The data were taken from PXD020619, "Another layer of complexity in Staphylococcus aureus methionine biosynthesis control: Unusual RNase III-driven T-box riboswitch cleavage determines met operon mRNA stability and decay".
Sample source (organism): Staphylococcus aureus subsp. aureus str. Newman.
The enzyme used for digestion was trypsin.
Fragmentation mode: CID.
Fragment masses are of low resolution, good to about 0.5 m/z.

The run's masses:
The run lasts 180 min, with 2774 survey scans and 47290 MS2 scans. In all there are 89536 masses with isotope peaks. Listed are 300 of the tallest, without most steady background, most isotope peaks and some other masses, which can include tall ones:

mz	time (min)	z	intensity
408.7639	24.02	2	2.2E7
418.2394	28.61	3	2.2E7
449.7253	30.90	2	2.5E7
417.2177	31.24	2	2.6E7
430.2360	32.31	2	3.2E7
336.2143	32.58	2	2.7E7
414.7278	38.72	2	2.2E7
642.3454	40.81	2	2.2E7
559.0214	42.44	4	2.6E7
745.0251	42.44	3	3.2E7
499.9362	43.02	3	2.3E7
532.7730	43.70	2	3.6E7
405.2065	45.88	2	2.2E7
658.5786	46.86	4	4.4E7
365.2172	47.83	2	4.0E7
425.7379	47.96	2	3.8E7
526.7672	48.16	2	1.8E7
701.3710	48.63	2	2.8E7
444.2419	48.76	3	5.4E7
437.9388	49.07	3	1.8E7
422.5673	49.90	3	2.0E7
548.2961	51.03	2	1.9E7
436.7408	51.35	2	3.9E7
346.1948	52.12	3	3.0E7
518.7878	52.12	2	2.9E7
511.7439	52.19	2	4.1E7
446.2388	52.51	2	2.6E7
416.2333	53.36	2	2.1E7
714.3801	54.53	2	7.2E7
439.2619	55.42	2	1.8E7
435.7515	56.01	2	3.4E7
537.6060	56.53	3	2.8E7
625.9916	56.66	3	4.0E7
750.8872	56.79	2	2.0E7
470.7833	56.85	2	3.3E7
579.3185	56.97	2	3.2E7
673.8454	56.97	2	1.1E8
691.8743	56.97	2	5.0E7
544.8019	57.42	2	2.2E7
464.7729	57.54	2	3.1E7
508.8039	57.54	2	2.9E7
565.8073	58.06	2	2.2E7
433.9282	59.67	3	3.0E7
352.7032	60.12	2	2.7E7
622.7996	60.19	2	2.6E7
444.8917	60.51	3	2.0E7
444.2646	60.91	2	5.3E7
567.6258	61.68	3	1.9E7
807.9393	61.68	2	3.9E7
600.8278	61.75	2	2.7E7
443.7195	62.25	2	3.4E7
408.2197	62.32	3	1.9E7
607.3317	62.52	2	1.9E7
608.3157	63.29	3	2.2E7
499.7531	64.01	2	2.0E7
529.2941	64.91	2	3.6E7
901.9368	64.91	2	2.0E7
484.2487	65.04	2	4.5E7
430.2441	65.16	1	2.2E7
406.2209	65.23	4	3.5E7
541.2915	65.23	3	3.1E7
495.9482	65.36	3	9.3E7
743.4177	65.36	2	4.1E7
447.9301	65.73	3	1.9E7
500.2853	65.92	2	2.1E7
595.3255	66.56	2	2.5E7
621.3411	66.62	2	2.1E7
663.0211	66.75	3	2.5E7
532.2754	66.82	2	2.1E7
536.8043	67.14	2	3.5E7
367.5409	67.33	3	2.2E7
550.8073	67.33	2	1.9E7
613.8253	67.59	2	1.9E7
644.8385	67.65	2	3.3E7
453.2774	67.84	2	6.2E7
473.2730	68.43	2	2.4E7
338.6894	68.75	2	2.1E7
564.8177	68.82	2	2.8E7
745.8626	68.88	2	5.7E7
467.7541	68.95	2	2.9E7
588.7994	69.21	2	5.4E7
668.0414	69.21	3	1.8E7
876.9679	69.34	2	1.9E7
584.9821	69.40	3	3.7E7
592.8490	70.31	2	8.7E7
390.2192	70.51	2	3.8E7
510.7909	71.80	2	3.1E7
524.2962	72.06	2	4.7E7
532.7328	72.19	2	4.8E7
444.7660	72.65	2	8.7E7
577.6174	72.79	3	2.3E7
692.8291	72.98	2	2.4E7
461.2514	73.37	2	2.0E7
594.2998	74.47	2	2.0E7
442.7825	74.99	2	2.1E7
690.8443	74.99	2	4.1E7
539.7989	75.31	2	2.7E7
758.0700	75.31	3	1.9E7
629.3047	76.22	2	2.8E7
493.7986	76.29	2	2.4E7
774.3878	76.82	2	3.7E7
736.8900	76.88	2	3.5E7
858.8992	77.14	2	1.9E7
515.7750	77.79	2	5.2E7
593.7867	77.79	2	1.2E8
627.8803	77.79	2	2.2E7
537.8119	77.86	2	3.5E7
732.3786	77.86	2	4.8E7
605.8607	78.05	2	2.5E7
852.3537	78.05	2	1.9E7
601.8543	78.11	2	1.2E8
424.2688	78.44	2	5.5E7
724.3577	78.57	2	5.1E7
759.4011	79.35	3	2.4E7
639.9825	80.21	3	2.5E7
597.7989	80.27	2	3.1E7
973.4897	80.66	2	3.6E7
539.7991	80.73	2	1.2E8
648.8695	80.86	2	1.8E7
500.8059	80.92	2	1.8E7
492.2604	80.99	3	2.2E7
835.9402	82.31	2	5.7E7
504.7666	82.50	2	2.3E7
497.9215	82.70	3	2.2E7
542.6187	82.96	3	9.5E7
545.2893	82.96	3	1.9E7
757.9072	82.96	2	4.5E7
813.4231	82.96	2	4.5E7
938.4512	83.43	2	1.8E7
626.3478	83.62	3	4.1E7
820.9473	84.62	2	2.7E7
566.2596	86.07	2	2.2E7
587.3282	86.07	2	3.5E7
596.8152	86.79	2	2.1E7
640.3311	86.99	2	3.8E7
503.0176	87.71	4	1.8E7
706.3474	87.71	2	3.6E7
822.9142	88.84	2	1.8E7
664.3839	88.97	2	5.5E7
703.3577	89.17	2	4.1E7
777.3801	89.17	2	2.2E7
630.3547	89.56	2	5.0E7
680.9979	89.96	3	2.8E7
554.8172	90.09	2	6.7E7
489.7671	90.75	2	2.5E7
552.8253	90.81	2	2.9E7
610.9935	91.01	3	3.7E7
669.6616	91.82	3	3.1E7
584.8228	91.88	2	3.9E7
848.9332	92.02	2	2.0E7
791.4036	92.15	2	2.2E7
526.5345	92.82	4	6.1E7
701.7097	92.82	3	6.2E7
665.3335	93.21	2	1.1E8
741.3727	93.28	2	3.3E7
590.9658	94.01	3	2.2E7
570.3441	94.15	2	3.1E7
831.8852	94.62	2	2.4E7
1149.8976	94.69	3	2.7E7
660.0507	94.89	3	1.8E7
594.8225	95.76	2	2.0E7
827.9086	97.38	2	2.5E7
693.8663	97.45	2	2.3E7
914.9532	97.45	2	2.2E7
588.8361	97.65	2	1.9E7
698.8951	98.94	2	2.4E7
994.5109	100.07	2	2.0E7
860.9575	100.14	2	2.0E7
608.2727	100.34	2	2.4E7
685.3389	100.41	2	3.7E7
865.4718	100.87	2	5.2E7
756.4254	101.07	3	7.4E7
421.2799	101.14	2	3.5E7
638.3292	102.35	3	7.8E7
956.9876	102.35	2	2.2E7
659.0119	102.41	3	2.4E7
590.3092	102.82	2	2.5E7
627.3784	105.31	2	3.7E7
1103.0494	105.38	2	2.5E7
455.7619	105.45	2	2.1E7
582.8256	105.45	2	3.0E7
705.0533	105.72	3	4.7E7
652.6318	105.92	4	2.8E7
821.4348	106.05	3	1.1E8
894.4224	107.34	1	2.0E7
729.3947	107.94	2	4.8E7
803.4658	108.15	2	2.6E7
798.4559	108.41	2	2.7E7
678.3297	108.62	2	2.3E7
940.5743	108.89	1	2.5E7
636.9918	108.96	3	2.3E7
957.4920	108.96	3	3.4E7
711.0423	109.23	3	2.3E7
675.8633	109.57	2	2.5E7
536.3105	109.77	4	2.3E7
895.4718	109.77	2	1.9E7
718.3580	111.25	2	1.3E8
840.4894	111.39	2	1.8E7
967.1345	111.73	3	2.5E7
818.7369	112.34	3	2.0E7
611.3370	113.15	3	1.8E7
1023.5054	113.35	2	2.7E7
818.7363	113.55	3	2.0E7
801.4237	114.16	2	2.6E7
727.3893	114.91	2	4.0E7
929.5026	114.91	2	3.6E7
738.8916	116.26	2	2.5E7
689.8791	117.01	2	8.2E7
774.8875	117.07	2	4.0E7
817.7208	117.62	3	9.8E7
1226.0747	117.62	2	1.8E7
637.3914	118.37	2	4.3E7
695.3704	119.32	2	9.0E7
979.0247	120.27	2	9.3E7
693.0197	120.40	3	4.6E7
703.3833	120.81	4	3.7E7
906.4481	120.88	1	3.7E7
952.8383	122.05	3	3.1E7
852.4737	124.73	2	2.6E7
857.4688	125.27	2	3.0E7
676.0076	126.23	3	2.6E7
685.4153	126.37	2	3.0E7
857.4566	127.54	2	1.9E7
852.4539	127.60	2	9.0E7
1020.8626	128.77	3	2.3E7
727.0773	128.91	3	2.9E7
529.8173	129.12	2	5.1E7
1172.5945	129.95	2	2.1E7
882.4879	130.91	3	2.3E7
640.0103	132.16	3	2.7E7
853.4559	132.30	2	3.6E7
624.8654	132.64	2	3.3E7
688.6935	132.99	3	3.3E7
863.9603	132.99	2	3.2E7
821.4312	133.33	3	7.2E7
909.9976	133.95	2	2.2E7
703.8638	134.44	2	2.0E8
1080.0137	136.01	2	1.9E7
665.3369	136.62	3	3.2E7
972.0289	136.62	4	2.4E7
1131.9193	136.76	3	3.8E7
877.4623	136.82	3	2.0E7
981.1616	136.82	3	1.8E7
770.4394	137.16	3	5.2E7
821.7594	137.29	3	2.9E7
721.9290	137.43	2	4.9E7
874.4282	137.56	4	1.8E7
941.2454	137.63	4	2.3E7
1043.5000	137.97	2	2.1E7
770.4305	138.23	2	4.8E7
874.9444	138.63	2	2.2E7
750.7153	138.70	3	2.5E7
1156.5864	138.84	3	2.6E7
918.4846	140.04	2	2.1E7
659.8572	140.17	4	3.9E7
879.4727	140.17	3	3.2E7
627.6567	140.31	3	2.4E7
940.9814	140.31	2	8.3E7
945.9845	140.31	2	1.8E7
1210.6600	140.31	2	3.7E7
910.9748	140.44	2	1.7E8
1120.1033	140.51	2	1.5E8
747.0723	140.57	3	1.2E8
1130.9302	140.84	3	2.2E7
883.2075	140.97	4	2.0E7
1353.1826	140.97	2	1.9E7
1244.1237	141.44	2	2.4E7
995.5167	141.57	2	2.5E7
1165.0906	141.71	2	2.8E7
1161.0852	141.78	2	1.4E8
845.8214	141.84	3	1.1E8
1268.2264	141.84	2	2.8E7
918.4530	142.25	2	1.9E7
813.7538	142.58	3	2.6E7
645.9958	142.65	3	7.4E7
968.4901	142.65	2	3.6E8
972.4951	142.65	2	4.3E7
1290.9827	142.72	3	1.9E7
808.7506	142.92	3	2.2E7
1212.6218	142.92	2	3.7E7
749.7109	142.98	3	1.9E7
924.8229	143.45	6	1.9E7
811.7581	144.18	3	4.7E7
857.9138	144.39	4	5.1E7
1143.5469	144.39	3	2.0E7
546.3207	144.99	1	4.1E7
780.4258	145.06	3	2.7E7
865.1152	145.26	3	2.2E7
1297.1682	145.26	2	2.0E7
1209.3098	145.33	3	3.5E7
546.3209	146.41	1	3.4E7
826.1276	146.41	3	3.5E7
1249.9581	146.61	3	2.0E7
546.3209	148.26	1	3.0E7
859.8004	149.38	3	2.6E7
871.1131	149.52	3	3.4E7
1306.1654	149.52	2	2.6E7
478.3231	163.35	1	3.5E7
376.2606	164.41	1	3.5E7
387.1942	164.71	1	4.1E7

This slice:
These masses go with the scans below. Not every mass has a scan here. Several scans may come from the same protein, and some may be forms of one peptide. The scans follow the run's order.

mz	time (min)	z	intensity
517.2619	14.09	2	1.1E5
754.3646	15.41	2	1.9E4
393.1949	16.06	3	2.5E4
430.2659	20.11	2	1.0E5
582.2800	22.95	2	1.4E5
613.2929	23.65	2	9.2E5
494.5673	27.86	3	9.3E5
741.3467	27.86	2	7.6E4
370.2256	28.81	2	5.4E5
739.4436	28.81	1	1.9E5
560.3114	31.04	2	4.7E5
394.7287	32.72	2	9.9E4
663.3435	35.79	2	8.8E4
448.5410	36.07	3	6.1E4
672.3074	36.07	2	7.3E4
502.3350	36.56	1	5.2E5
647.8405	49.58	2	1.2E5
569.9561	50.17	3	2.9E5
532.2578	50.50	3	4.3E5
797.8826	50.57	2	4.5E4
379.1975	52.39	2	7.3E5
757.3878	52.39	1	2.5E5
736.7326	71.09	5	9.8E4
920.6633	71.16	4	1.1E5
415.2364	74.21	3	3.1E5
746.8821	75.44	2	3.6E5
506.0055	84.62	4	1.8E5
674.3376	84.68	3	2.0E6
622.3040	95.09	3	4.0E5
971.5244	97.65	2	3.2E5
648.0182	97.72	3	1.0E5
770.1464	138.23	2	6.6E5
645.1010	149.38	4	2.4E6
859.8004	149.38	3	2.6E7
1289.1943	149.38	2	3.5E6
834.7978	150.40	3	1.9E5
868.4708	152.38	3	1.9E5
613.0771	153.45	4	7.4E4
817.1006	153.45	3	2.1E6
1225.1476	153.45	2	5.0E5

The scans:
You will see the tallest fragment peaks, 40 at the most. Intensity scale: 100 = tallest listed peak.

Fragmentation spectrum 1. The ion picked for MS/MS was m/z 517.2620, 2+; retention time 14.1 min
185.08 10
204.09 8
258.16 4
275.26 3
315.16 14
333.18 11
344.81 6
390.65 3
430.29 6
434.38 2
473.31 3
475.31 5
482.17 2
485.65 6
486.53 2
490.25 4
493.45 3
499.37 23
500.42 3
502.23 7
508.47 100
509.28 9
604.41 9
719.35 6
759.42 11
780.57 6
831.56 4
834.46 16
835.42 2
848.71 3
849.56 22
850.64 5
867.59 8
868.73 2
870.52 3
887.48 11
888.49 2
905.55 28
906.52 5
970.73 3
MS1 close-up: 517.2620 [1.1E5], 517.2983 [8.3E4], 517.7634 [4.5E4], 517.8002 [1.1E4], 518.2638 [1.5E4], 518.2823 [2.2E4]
Assignment: KADDETVQK, probability 99%
Protein: Amino acid ABC transporter, amino acid-binding protein (NWMN_2313, A0A0H3KAB2)
Identified fragments:
ion	m/z
y2-NH3+	258.16
y2+	275.26
b3+	315.16
b4+	430.29
y4+	475.31
p-H2O++	508.47
y5+	604.41
y6+	719.35
b7+	759.42
y7+	834.46
y7+ isotope	835.42
b8-NH3+	870.52
b8+	887.48
y8+	905.55
y8+ isotope	906.52

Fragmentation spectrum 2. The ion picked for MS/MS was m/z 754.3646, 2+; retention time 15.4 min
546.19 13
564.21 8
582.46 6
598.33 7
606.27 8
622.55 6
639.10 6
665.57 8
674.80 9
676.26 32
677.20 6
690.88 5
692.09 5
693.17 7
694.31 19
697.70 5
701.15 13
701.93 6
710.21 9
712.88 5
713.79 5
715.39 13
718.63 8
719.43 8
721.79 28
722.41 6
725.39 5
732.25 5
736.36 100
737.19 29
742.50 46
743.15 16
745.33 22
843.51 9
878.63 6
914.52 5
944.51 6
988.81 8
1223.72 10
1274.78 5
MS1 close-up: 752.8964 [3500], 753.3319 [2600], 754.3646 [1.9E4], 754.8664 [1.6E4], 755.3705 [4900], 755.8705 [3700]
Assignment: NAVTEDKADSKDSK, probability 90%
Protein: Uncharacterized protein SAV0385 (SAV0385, P60854)
Identified fragments:
ion	m/z
y5+	564.21
y13++	697.70
p-H2O++	745.33
y8+	878.63
b9+	944.51
y11+	1223.72
b12+	1274.78

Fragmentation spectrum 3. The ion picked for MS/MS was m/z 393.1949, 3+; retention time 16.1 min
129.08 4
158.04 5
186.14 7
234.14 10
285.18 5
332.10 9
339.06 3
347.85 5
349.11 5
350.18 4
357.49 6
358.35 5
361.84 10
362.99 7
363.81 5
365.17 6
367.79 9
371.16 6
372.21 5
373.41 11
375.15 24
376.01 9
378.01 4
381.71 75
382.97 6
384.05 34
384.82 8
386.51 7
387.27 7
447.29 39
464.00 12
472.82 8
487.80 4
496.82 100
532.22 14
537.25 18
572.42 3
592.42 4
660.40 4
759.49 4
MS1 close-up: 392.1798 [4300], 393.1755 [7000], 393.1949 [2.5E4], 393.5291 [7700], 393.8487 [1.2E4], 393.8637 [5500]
Assignment: NAVTEDKADSK, probability 99%
Protein: Uncharacterized protein SAV0385 (SAV0385, P60854)
Identified fragments:
ion	m/z
a2+	158.04
b2+	186.14
y2+	234.14
b3+	285.18
y6++ or y3-NH3+	332.10
y3+	349.11
y8++	447.29
b9-H2O++	464.00
b9++	472.82
y9++	496.82
y10++	532.22

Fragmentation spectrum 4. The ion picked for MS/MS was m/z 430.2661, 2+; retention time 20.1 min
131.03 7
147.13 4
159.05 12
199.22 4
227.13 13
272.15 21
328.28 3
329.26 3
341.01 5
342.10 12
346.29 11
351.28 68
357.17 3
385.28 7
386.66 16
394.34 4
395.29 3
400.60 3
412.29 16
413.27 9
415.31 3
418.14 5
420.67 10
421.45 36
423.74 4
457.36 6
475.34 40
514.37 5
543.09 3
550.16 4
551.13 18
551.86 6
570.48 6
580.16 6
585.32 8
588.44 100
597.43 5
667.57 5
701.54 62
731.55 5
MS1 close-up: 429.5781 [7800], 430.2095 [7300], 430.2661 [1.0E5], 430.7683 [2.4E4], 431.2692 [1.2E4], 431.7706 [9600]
Assignment: SAIIEAKK, probability 99%
Protein: Large ribosomal subunit protein uL10 (rplJ, A6QEJ1)
Identified fragments:
ion	m/z
y1+	147.13
b2+	159.05
b3+	272.15
y3-H2O+	328.28
y3-NH3+	329.26
y3+	346.29
y6++	351.28
b4+	385.28
y7++	386.66
p-H2O++	421.45
y4-H2O+	457.36
y4+	475.34
b5+	514.37
y5-H2O+	570.48
b6+	585.32
y5+	588.44
y6+	701.54

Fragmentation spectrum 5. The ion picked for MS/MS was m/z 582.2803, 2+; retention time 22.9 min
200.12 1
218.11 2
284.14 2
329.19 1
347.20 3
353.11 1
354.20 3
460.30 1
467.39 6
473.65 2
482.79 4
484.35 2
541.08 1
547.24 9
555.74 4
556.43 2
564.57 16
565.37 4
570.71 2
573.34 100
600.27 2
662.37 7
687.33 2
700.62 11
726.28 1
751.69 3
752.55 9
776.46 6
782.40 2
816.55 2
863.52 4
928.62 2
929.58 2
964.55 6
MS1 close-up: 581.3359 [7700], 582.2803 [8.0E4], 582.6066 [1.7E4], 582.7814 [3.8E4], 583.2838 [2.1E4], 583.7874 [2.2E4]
Assignment: QATSNDSLEAK, probability 99%
Protein: Uncharacterized protein SAV0385 (SAV0385, P60854)
Identified fragments:
ion	m/z
y2+	218.11
y3+	347.20
y4+	460.30
y9++	482.79
y5+	547.24
p-H2O++	573.34
b6-NH3+	600.27
y6+	662.37
y7+	776.46
y8+	863.52
b9-H2O+	928.62
b9-H2O+ isotope	929.58
y9+	964.55

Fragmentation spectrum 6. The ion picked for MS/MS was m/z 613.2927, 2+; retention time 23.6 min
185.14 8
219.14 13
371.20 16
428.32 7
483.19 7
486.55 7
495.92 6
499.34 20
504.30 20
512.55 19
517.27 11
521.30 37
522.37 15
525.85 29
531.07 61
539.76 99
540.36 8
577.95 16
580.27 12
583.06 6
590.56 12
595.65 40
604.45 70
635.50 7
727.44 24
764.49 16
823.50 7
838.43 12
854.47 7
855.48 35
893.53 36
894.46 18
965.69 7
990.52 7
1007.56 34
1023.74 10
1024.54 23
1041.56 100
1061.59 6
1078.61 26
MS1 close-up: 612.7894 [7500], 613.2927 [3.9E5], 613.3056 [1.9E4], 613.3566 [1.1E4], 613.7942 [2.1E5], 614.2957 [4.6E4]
Assignment: AIGEQK[+8.0142]EENAE, probability 99%
Protein: Large ribosomal subunit protein uL10 (rplJ, A6QEJ1)
Identified fragments:
ion	m/z
b2+	185.14
y2+	219.14
b4+	371.20
y7++	428.32
b5+	499.34
b9++	504.30
y9-H2O++	512.55
y9++	521.30
b10++	539.76
y10++	577.95
p-H2O++	604.45
b6+	635.50
y6+	727.44
b7+	764.49
y7-NH3+	838.43
y7+	855.48
b8+	893.53
b8+ isotope	894.46
b9-NH3+	990.52
b9+	1007.56
y9-NH3+	1024.54
y9+	1041.56
b10-NH3+	1061.59
b10+	1078.61

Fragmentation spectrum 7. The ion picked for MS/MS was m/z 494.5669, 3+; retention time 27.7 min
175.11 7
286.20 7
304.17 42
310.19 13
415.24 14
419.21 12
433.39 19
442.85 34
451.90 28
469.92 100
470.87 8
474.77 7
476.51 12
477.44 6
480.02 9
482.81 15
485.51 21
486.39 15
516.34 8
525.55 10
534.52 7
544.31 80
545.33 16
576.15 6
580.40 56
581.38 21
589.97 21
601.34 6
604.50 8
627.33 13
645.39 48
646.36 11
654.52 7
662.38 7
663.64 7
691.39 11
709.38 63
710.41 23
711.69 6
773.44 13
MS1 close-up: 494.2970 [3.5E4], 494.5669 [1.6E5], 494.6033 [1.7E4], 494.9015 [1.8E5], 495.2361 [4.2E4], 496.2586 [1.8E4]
Assignment: REEETKEFEER, probability 99%
Protein: Small ribosomal subunit protein uS5 (rpsE, P66578)
Identified fragments:
ion	m/z
y1+	175.11
y2+	304.17
b3+	415.24
y6++	419.21
y3+	433.39
y10+++ or b7-H2O++	442.85
b7++	451.90
y7++	469.92
a4+ or b8-H2O++	516.34
b8++ or y8-H2O++	525.55
y8++	534.52
b4+	544.31
b4+ isotope	545.33
y4+	580.40
y4+ isotope	581.38
b9++ or y9-H2O++	589.97
b5-H2O+	627.33
b5+	645.39
b5+ isotope	646.36
y10++	663.64
y5-H2O+	691.39
y5+	709.38
y5+ isotope	710.41
b6+	773.44

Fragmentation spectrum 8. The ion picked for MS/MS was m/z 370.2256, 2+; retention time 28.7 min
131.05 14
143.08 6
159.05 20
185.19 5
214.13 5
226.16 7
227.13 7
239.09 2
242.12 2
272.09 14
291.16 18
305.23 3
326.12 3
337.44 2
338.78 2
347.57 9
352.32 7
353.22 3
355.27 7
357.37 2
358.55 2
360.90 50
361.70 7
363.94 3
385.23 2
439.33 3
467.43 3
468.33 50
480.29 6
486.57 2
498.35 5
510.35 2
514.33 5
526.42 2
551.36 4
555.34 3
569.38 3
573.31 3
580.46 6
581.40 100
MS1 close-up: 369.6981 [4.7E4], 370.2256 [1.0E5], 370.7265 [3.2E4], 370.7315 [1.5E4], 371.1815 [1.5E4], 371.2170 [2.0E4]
Against scan 4, this peptide measures about 120.08 Da lighter. Recurring here: that scan's b2+, b3+, b4+ and b5+. Shifted by that mass, divided by the ion's charge: scan 4's y3+ to 226.16 (y2+ here), y4+ to 355.27 (y3+ here), y5+ to 468.33 (y4+ here), y6+ to 581.40 (y5+ here), y6++ to 291.16 (y5++ here).
Assignment: SAIIEAK[+8.0142], probability 98%
Protein: Large ribosomal subunit protein uL10 (rplJ, A6QEJ1)
Identified fragments:
ion	m/z
a2+	131.05
b2+	159.05
y2+	226.16
b3+	272.09
y5++	291.16
y3+	355.27
p-H2O++	360.90
b4+	385.23
y4+	468.33
b5+	514.33
y5+	581.40

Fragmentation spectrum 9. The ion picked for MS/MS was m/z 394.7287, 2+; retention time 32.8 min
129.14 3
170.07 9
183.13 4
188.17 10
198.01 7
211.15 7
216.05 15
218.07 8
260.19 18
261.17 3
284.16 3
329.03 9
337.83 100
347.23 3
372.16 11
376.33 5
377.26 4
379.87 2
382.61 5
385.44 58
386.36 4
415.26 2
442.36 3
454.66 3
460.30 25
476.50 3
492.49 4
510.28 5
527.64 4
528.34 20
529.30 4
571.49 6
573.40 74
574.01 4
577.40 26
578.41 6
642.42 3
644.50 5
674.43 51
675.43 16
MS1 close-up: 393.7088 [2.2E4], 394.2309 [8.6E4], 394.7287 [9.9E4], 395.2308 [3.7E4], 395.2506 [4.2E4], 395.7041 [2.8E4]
Assignment: [+57.0215]-SAIIEAK, probability 75%
Protein: Large ribosomal subunit protein uL10 (rplJ, A6QEJ1), if the peptide is right
Identified fragments:
ion	m/z
y1-H2O+	129.14
a2+	188.17
b2-H2O+	198.01
b2+	216.05
y2+	218.07
b3+	329.03
y3+	347.23
p-H2O++	385.44
y4+	460.30
b5+	571.49
y5+	573.40
b6+	642.42
y6+	644.50

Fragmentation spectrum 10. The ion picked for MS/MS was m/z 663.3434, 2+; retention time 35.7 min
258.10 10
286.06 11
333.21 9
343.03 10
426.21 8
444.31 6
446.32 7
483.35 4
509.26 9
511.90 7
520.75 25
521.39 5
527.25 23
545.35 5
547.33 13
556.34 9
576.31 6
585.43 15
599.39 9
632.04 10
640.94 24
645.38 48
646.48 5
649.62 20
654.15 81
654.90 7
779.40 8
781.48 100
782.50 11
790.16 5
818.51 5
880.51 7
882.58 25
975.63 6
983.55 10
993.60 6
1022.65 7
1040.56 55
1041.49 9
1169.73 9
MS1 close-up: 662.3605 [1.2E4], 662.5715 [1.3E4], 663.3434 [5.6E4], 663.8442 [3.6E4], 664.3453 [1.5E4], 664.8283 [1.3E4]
Assignment: [+57.0215]-VEGTTPHTITGR, probability 85%
Protein: Small ribosomal subunit protein uS5 (rpsE, P66578)
Identified fragments:
ion	m/z
a2+	258.10
b2+	286.06
y3+	333.21
y6++ or b3+	343.03
b4-H2O+	426.21
b4+	444.31
y4+	446.32
y9-H2O++	483.35
y10-H2O++	511.90
y10++	520.75
b5-H2O+	527.25
b5+	545.35
y5+	547.33
y11++	585.43
p-H2O++	654.15
b7+	779.40
y7+	781.48
y7+ isotope	782.50
b8+	880.51
y8+	882.58
b9-H2O+	975.63
y9+	983.55
b9+	993.60
y10-H2O+	1022.65
y10+	1040.56
y10+ isotope	1041.49
y11+	1169.73

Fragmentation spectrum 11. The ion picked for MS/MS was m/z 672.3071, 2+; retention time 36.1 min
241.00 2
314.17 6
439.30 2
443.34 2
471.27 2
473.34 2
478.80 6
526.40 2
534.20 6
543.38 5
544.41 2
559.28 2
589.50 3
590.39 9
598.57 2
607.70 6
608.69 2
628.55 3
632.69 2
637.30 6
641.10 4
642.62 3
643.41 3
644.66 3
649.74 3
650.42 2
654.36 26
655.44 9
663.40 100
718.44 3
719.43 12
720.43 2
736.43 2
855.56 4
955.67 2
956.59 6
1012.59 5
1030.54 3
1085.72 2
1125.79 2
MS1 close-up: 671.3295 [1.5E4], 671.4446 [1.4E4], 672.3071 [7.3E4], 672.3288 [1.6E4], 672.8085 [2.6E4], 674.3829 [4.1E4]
Assignment: EEETK[+8.0142]EFEER[+10.0083], probability 99%
Protein: Small ribosomal subunit protein uS5 (rpsE, P66578)
Identified fragments:
ion	m/z
y2+	314.17
y3+	443.34
b4-H2O+	471.27
y7++	478.80
y8++	543.38
y4+	590.39
p-H2O++	663.40
y5+	719.43
y5+ isotope	720.43
b6-H2O+	736.43
y6+	855.56
y7+	956.59
b8-H2O+	1012.59
b8+	1030.54
y8+	1085.72

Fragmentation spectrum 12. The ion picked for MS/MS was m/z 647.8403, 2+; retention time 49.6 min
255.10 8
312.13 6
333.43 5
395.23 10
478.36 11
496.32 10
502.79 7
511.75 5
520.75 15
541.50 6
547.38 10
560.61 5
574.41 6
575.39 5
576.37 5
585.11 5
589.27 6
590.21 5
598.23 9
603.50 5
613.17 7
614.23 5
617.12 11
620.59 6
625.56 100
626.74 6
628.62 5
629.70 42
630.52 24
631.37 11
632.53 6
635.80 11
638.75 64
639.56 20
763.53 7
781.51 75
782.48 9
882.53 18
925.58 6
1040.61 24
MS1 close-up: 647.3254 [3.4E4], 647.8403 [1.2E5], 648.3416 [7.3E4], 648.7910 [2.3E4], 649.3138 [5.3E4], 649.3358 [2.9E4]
Compared with scan 10, the neutral mass is about 31.01 Da lighter. The peaks in common include scan 10's y5+, y7+, y8+, y10+ and y10++. Moved by the same mass: that scan's b2+ to 255.10.
Assignment: [+26.0157]-VEGTTPHTITGR, probability 80%
Protein: Small ribosomal subunit protein uS5 (rpsE, P66578), if the peptide is right
Identified fragments:
ion	m/z
b2+	255.10
b3+	312.13
b4-H2O+	395.23
b5-H2O+	496.32
y10++	520.75
y5+	547.38
y11-H2O++	576.37
p-H2O++	638.75
y7-H2O+	763.53
y7+	781.51
y7+ isotope	782.48
y8+	882.53
y10+	1040.61

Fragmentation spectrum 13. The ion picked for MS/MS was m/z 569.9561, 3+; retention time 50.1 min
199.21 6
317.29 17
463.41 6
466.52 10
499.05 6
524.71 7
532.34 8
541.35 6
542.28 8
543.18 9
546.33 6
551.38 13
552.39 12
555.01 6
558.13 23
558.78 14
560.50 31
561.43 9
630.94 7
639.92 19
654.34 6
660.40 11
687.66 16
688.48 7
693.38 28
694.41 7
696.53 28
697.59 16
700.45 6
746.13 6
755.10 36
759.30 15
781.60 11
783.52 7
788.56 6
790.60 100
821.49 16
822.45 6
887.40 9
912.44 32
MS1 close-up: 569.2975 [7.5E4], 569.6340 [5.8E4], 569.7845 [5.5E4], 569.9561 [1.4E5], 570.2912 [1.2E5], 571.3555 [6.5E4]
Assignment: KADDETVQKFNDGLK, probability 99%
Protein: Amino acid ABC transporter, amino acid-binding protein (NWMN_2313, A0A0H3KAB2)
Identified fragments:
ion	m/z
y3+	317.29
y8-H2O++	466.52
y9++	524.71
b5-NH3+	542.28
y5+	546.33
y11++	639.92
b6+	660.40
y6+	693.38
y6+ isotope	694.41
b12++	696.53
y13++	755.10
b7+	759.30
b14++ or y14-H2O++	781.60
y14++	790.60
y7+	821.49
y7+ isotope	822.45
b8+	887.40

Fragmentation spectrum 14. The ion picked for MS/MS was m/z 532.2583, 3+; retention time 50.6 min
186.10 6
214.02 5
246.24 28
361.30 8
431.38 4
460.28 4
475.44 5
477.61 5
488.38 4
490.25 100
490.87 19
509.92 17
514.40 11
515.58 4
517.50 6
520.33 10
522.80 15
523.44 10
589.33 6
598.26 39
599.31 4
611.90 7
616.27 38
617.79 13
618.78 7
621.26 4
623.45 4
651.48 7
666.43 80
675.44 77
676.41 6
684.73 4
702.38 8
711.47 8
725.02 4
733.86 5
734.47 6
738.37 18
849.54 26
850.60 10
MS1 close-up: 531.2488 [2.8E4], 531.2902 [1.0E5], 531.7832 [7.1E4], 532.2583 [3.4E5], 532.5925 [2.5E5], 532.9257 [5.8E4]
Assignment: ENEKDIKDFDDVK, probability 99%
Protein: Amino acid ABC transporter, amino acid-binding protein (NWMN_2313, A0A0H3KAB2)
Identified fragments:
ion	m/z
y2+	246.24
y3+	361.30
y8++	490.25
b5-H2O+	598.26
y10++	611.90
b5+	616.27
b10++	617.79
y5+	623.45
b11-H2O++	666.43
b11++	675.44
y6+	738.37

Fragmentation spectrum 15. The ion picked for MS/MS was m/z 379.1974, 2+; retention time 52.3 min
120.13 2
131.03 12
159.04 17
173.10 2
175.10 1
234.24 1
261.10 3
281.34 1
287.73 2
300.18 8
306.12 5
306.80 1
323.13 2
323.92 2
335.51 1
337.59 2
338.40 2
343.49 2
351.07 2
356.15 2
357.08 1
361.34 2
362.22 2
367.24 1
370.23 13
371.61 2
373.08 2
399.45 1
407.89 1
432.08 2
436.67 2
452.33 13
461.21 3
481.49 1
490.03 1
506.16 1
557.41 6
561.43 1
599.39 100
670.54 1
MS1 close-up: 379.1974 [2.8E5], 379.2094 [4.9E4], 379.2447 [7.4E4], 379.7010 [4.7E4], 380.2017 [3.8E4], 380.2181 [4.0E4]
Assignment: SAFAFSK, probability 95%
Protein: Amino acid ABC transporter, amino acid-binding protein (NWMN_2313, A0A0H3KAB2)
Identified fragments:
ion	m/z
imm. F	120.13
a2+	131.03
b2+	159.04
y5++	300.18
b3+	306.12
p-H2O++	370.23
y4+	452.33
y5+	599.39

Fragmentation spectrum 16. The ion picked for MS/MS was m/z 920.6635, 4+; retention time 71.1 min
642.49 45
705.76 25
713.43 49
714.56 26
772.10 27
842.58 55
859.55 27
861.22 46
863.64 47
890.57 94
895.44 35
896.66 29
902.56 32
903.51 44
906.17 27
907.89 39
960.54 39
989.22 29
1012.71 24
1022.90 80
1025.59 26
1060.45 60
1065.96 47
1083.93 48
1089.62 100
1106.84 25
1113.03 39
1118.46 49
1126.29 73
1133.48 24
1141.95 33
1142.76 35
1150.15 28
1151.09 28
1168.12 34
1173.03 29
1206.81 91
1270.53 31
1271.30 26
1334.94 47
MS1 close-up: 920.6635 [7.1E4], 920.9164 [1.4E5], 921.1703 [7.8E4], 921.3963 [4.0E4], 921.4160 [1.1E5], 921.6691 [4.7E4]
Assignment: NDNAAETSNKEATVDAEAQHDAEQQVAEAHAEASK, probability 90%; or NENAAETSNKEATVDADAQHDAEQQVAEAHAEASK, probability 5%
Different peptides fit this precursor.
Protein: a variant or close relative of Uncharacterized protein SAV0385 (SAV0385, P60854)
Identified fragments (best match):
ion	m/z
y6+	642.49
y7+	713.43
y7+ isotope	714.56
y8+	842.58
y16++	861.22
y18++	960.54
y28+++	989.22
y10+	1012.71
y29+++	1022.90
y20++	1060.45
y30+++	1065.96
y31+++	1089.62
b21++	1106.84
y32+++	1113.03
y21++	1118.46
b32+++	1126.29
b22-H2O++ or b22-NH3++	1133.48
b22++	1141.95
y33+++	1151.09
b23++	1206.81
b24++	1270.53
b25++	1334.94

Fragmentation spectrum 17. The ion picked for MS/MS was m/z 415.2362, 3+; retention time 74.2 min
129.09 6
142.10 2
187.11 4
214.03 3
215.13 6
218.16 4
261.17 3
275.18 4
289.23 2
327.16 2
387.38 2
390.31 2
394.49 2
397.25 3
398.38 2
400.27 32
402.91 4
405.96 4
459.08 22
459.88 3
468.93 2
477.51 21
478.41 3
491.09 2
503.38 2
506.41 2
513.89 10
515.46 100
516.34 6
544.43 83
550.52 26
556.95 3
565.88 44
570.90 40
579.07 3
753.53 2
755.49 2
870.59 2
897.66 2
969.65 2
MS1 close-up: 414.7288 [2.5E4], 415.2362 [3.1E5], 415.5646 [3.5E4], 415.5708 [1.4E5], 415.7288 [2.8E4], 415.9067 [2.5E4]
Assignment: LTLYSYIDKK, probability 99%
Protein: Serine-aspartate repeat-containing protein E (sdrE, O86489)
Identified fragments:
ion	m/z
y1-H2O+	129.09
a2+	187.11
b2+	215.13
y2+	275.18
y3+	390.31
y7++	459.08
b4+	491.09
y4+	503.38
y8++	515.46
y9-H2O++	556.95
y9++	565.88
y6+	753.53

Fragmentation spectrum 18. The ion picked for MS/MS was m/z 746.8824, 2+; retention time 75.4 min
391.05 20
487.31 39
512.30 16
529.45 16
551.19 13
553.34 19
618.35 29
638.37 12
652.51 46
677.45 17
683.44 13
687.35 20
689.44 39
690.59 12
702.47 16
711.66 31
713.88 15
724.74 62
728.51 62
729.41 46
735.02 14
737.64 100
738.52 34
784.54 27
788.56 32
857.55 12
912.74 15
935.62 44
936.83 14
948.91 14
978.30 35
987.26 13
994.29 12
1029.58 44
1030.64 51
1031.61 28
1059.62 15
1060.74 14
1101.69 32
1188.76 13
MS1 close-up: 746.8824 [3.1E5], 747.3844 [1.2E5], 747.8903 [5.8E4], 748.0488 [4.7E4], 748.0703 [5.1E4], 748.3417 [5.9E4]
Assignment: no reliable match

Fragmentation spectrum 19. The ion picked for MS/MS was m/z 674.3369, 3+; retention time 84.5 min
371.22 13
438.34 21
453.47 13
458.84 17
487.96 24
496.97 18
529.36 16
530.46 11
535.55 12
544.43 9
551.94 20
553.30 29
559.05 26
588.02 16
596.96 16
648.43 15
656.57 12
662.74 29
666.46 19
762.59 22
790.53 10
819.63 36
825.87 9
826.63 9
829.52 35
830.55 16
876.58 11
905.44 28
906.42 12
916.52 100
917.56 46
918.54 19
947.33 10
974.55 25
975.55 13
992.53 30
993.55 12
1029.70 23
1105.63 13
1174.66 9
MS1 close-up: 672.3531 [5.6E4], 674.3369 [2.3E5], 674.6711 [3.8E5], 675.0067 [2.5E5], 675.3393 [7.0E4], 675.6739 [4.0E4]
Assignment: RVDGTFNDSLSYLDYKK, probability 99%
Protein: Amino acid ABC transporter, amino acid-binding protein (NWMN_2313, A0A0H3KAB2)
Identified fragments:
ion	m/z
b3+	371.22
y3+	438.34
b8++	453.47
y7++	458.84
b9-H2O++	487.96
b9++	496.97
b5+	529.36
b10-H2O++	544.43
y4+ or b10++	553.30
y9++	559.05
b11-H2O++	588.02
b11++	596.96
y5-H2O+ or a6+	648.43
y5+	666.46
b7+	790.53
y14++	825.87
y6+	829.52
y6+ isotope	830.55
b8+	905.44
b8+ isotope	906.42
y7+	916.52
y7+ isotope	917.56
b9-H2O+	974.55
b9-H2O+ isotope	975.55
b9+	992.53
b9+ isotope	993.55
y8+	1029.70
b10+	1105.63
b11-H2O+	1174.66

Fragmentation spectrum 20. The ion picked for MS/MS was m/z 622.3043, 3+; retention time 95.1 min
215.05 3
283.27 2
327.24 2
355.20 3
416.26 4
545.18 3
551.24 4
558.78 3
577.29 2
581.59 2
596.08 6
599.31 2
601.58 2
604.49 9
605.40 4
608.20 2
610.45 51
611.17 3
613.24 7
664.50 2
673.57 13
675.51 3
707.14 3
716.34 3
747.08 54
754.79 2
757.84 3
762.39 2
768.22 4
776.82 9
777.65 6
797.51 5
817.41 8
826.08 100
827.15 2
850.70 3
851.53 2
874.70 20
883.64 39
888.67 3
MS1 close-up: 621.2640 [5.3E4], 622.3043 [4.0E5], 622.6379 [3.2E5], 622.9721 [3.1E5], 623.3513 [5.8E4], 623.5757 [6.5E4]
Compared with scan 19, the neutral mass is about 156.10 Da lighter. The peaks in common include scan 19's y9++ and y14++. Moved by the same mass: scan 19's b3+ to 215.05 (b2+ here).
Assignment: VDGTFNDSLSYLDYKK, probability 90%
Protein: Amino acid ABC transporter, amino acid-binding protein (NWMN_2313, A0A0H3KAB2)
Identified fragments:
ion	m/z
b2+	215.05
b4-H2O+	355.20
y9++	558.78
y11++	673.57
y12++	747.08
y13++	797.51
y14++	826.08
y15-H2O++	874.70
y15++	883.64

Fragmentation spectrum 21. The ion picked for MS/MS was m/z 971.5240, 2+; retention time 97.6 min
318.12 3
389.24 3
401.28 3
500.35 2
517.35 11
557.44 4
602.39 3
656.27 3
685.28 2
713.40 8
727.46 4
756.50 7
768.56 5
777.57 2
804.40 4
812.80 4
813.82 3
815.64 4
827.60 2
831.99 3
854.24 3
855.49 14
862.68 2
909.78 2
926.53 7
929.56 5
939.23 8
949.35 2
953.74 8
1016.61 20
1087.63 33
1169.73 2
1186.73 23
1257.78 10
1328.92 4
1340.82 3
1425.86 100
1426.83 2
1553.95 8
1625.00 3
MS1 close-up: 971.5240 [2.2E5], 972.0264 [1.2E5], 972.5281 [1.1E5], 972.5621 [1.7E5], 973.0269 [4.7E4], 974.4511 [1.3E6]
Assignment: FAVAQPAAVASNNVNDLIK, probability 99%
Protein: Serine-aspartate repeat-containing protein E (sdrE, O86489)
Identified fragments:
ion	m/z
b3+	318.12
b4+	389.24
b5-NH3+	500.35
b5+	517.35
y5+	602.39
y14++	713.40
b8+	756.50
y15-H2O++	768.56
y15++	777.57
y7+	815.64
a9+	827.60
b9+	855.49
y17++	862.68
b10+	926.53
y8+	929.56
y9+	1016.61
y10+	1087.63
y11-NH3+	1169.73
y11+	1186.73
y12+	1257.78
y13+	1328.92
b14+	1340.82
y14+	1425.86
y15+	1553.95
y16+	1625.00

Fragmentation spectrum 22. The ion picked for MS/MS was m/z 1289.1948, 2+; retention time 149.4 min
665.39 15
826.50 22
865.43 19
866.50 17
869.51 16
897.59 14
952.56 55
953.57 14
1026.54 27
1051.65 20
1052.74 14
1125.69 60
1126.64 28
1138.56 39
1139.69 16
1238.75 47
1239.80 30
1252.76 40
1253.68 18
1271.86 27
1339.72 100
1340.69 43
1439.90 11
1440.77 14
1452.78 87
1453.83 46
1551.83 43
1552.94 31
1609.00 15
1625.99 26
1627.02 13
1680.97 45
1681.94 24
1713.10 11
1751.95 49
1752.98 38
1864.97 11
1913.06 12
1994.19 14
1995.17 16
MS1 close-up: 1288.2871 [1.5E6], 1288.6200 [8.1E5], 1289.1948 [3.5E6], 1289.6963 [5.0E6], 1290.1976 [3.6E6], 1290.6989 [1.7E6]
Assignment: KQLVDEIAEVLSNSVSTVIVDYR, probability 99%
Protein: Large ribosomal subunit protein uL10 (rplJ, A6QEJ1)
Identified fragments:
ion	m/z
y5+	665.39
b7+	826.50
y7+	865.43
a8+	869.51
b8+	897.59
y8+	952.56
y8+ isotope	953.57
b9+	1026.54
y9+	1051.65
y9+ isotope	1052.74
b10+	1125.69
b10+ isotope	1126.64
y10+	1138.56
y10+ isotope	1139.69
b11+	1238.75
b11+ isotope	1239.80
y11+	1252.76
y11+ isotope	1253.68
y12+	1339.72
y12+ isotope	1340.69
b13+	1439.90
y13+	1452.78
y13+ isotope	1453.83
y14+	1551.83
y14+ isotope	1552.94
b15+	1625.99
b15+ isotope	1627.02
y15+	1680.97
y15+ isotope	1681.94
b16+	1713.10
y16+	1751.95
y16+ isotope	1752.98
y17+	1864.97
b18+	1913.06
y18+	1994.19
y18+ isotope	1995.17

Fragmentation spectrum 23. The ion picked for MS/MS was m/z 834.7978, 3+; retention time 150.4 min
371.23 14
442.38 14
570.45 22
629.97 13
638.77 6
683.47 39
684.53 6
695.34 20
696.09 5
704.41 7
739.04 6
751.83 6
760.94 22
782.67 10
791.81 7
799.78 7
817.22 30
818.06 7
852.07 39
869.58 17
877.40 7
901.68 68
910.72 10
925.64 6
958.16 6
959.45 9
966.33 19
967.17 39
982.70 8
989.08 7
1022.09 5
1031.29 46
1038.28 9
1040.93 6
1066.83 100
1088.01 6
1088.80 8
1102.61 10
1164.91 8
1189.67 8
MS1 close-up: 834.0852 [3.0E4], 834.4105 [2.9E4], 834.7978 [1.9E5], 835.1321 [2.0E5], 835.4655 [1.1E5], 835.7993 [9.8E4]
Assignment: [+26.0157]-TVGSLPSHDGLVSMLLSVLQAPVR, probability 60%
Protein: Large ribosomal subunit protein uL10 (rplJ, A6QEJ1), if the peptide is right
Identified fragments:
ion	m/z
b4+ or y3+	371.23
y4+	442.38
y5+	570.45
b13-H2O++	629.97
b13++	638.77
y6+	683.47
y6+ isotope	684.53
b14-H2O++	695.34
b14++	704.41
b15++	760.94
y7+	782.67
b16++	817.22
b17-H2O++	852.07
y8+	869.58
b18-H2O++	901.68
b18++	910.72
b19-H2O++	958.16
b10-H2O+	959.45
b19++	967.17
y9+	982.70
b20-H2O++	1022.09
b20++	1031.29
y20++ or b21++	1066.83
b23++	1164.91
b12+	1189.67

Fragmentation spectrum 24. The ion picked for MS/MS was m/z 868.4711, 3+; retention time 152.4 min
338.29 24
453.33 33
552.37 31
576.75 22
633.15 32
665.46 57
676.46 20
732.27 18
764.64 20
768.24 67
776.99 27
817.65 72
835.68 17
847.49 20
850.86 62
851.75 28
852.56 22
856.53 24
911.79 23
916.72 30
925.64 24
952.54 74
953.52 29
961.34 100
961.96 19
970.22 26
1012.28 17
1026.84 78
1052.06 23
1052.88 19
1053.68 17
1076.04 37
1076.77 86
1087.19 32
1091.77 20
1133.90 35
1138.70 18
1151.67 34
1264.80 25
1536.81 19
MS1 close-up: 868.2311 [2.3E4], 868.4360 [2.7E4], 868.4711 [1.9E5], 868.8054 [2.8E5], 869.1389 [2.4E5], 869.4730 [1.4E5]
Relative to scan 22, this peptide measures about 26.02 Da heavier. Shared peaks include that scan's y5+, y8+ and y10+. Shifted by that mass: scan 22's b10+ to 1151.67, b11+ to 1264.80.
Assignment: [+26.0157]-KQLVDEIAEVLSNSVSTVIVDYR, probability 50%
Protein: Large ribosomal subunit protein uL10 (rplJ, A6QEJ1), if the peptide is right
Identified fragments:
ion	m/z
y2+	338.29
y3+	453.33
y4+	552.37
b10++	576.75
b11++	633.15
y5+	665.46
b12++	676.46
y6+	764.64
b15-H2O++	817.65
y7-H2O+	847.49
b17-H2O++	911.79
y8+	952.54
y8+ isotope	953.52
b18-H2O++	961.34
b18++	970.22
b19++	1026.84
b20++	1076.04
b21++	1133.90
y10+	1138.70
b10+	1151.67
b11+	1264.80

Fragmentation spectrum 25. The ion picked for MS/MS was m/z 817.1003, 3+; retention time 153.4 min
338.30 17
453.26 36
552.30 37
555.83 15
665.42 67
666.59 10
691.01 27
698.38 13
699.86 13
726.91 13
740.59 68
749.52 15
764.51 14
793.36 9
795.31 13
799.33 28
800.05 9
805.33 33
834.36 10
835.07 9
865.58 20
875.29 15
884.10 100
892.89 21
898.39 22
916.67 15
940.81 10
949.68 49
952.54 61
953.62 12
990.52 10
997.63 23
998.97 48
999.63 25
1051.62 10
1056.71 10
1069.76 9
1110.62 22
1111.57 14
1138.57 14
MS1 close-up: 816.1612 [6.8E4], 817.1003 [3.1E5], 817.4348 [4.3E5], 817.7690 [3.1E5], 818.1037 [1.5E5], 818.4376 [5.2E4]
Compared with scan 22, the neutral mass is about 128.10 Da lighter. The peaks in common include that scan's y5+, y7+, y8+, y9+ and y10+. Moved by the same mass: that scan's b7+ to 698.38 (b6+ here), b9+ to 898.39 (b8+ here), b11+ to 1110.62 (b10+ here).
Assignment: QLVDEIAEVLSNSVSTVIVDYR, probability 99%
Protein: Large ribosomal subunit protein uL10 (rplJ, A6QEJ1)
Identified fragments:
ion	m/z
y2+	338.30
y3+	453.26
y4+	552.30
y5+	665.42
y5+ isotope	666.59
b13-H2O++	691.01
b6+	698.38
b13++	699.86
y13++	726.91
b14-H2O++	740.59
b14++	749.52
y6+	764.51
y7+	865.58
b17-H2O++	884.10
b17++	892.89
b8+	898.39
b18++	949.68
y8+	952.54
y8+ isotope	953.62
b9+ or y18++	997.63
b19++	998.97
y9+	1051.62
b20++	1056.71
b10+	1110.62
b10+ isotope	1111.57
y10+	1138.57

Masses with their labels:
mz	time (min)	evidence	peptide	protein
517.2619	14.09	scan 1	KADDETVQK	Amino acid ABC transporter, amino acid-binding protein (A0A0H3KAB2)
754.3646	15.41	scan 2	NAVTEDKADSKDSK	SAV0385
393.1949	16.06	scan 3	NAVTEDKADSK	SAV0385
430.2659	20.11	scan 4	SAIIEAKK	rplJ
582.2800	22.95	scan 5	QATSNDSLEAK	SAV0385
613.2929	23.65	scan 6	AIGEQK[+8.0142]EENAE	rplJ
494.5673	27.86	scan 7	REEETKEFEER	rpsE
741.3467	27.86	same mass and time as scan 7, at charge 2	REEETKEFEER	rpsE
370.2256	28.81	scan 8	SAIIEAK[+8.0142]	rplJ
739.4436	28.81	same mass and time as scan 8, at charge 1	SAIIEAK[+8.0142]	rplJ
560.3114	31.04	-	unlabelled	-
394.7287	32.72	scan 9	[+57.0215]-SAIIEAK (uncertain)	rplJ, if the peptide is right
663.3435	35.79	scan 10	[+57.0215]-VEGTTPHTITGR	rpsE
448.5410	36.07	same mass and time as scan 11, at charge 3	EEETK[+8.0142]EFEER[+10.0083]	rpsE
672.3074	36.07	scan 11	EEETK[+8.0142]EFEER[+10.0083]	rpsE
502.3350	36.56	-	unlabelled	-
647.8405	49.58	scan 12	[+26.0157]-VEGTTPHTITGR (uncertain)	rpsE, if the peptide is right
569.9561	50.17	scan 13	KADDETVQKFNDGLK	Amino acid ABC transporter, amino acid-binding protein (A0A0H3KAB2)
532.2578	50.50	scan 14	ENEKDIKDFDDVK	Amino acid ABC transporter, amino acid-binding protein (A0A0H3KAB2)
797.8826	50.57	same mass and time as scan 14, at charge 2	ENEKDIKDFDDVK	Amino acid ABC transporter, amino acid-binding protein (A0A0H3KAB2)
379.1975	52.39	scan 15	SAFAFSK	Amino acid ABC transporter, amino acid-binding protein (A0A0H3KAB2)
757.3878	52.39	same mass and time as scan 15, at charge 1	SAFAFSK	Amino acid ABC transporter, amino acid-binding protein (A0A0H3KAB2)
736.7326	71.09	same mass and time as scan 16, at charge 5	NDNAAETSNKEATVDAEAQHDAEQQVAEAHAEASK	a variant or close relative of SAV0385
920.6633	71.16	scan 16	NDNAAETSNKEATVDAEAQHDAEQQVAEAHAEASK	a variant or close relative of SAV0385
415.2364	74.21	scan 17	LTLYSYIDKK	sdrE
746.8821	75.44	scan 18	unlabelled	-
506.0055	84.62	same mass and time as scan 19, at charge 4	RVDGTFNDSLSYLDYKK	Amino acid ABC transporter, amino acid-binding protein (A0A0H3KAB2)
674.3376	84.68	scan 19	RVDGTFNDSLSYLDYKK	Amino acid ABC transporter, amino acid-binding protein (A0A0H3KAB2)
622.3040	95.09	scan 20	VDGTFNDSLSYLDYKK	Amino acid ABC transporter, amino acid-binding protein (A0A0H3KAB2)
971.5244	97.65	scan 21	FAVAQPAAVASNNVNDLIK	sdrE
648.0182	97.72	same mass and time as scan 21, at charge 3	FAVAQPAAVASNNVNDLIK	sdrE
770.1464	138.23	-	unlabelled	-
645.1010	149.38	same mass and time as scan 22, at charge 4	KQLVDEIAEVLSNSVSTVIVDYR	rplJ
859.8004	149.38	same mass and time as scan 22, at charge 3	KQLVDEIAEVLSNSVSTVIVDYR	rplJ
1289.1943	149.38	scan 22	KQLVDEIAEVLSNSVSTVIVDYR	rplJ
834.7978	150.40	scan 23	[+26.0157]-TVGSLPSHDGLVSMLLSVLQAPVR (uncertain)	rplJ, if the peptide is right
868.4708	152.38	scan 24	[+26.0157]-KQLVDEIAEVLSNSVSTVIVDYR (uncertain)	rplJ, if the peptide is right
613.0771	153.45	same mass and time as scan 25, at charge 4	QLVDEIAEVLSNSVSTVIVDYR	rplJ
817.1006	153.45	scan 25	QLVDEIAEVLSNSVSTVIVDYR	rplJ
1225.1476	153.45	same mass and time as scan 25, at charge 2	QLVDEIAEVLSNSVSTVIVDYR	rplJ

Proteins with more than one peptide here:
- Scans 1, 13, 14, 15, 19 and 20: 6 peptides of Amino acid ABC transporter, amino acid-binding protein (NWMN_2313, A0A0H3KAB2). These scans cover residues 127-139, 179-195 and 214-235 of its 259 residues.
- Scans 2, 3, 5 and 16: 4 peptides of Uncharacterized protein SAV0385 (SAV0385, P60854) or of its close relatives.
- Scans 4, 6, 8, 22 and 25: 5 peptides of Large ribosomal subunit protein uL10 (rplJ, A6QEJ1). These scans cover residues 2-31 and 156-166 of its 166 residues. Scans 9, 23 and 24 may belong here too.
- Scans 7, 10 and 11: 3 peptides of Small ribosomal subunit protein uS5 (rpsE, P66578). These scans cover residues 4-14 and 77-88 of its 166 residues. Scan 12 may belong here too.
- Scans 17 and 21: 2 peptides of Serine-aspartate repeat-containing protein E (sdrE, O86489). These scans cover residues 267-285 and 387-396 of its 1166 residues.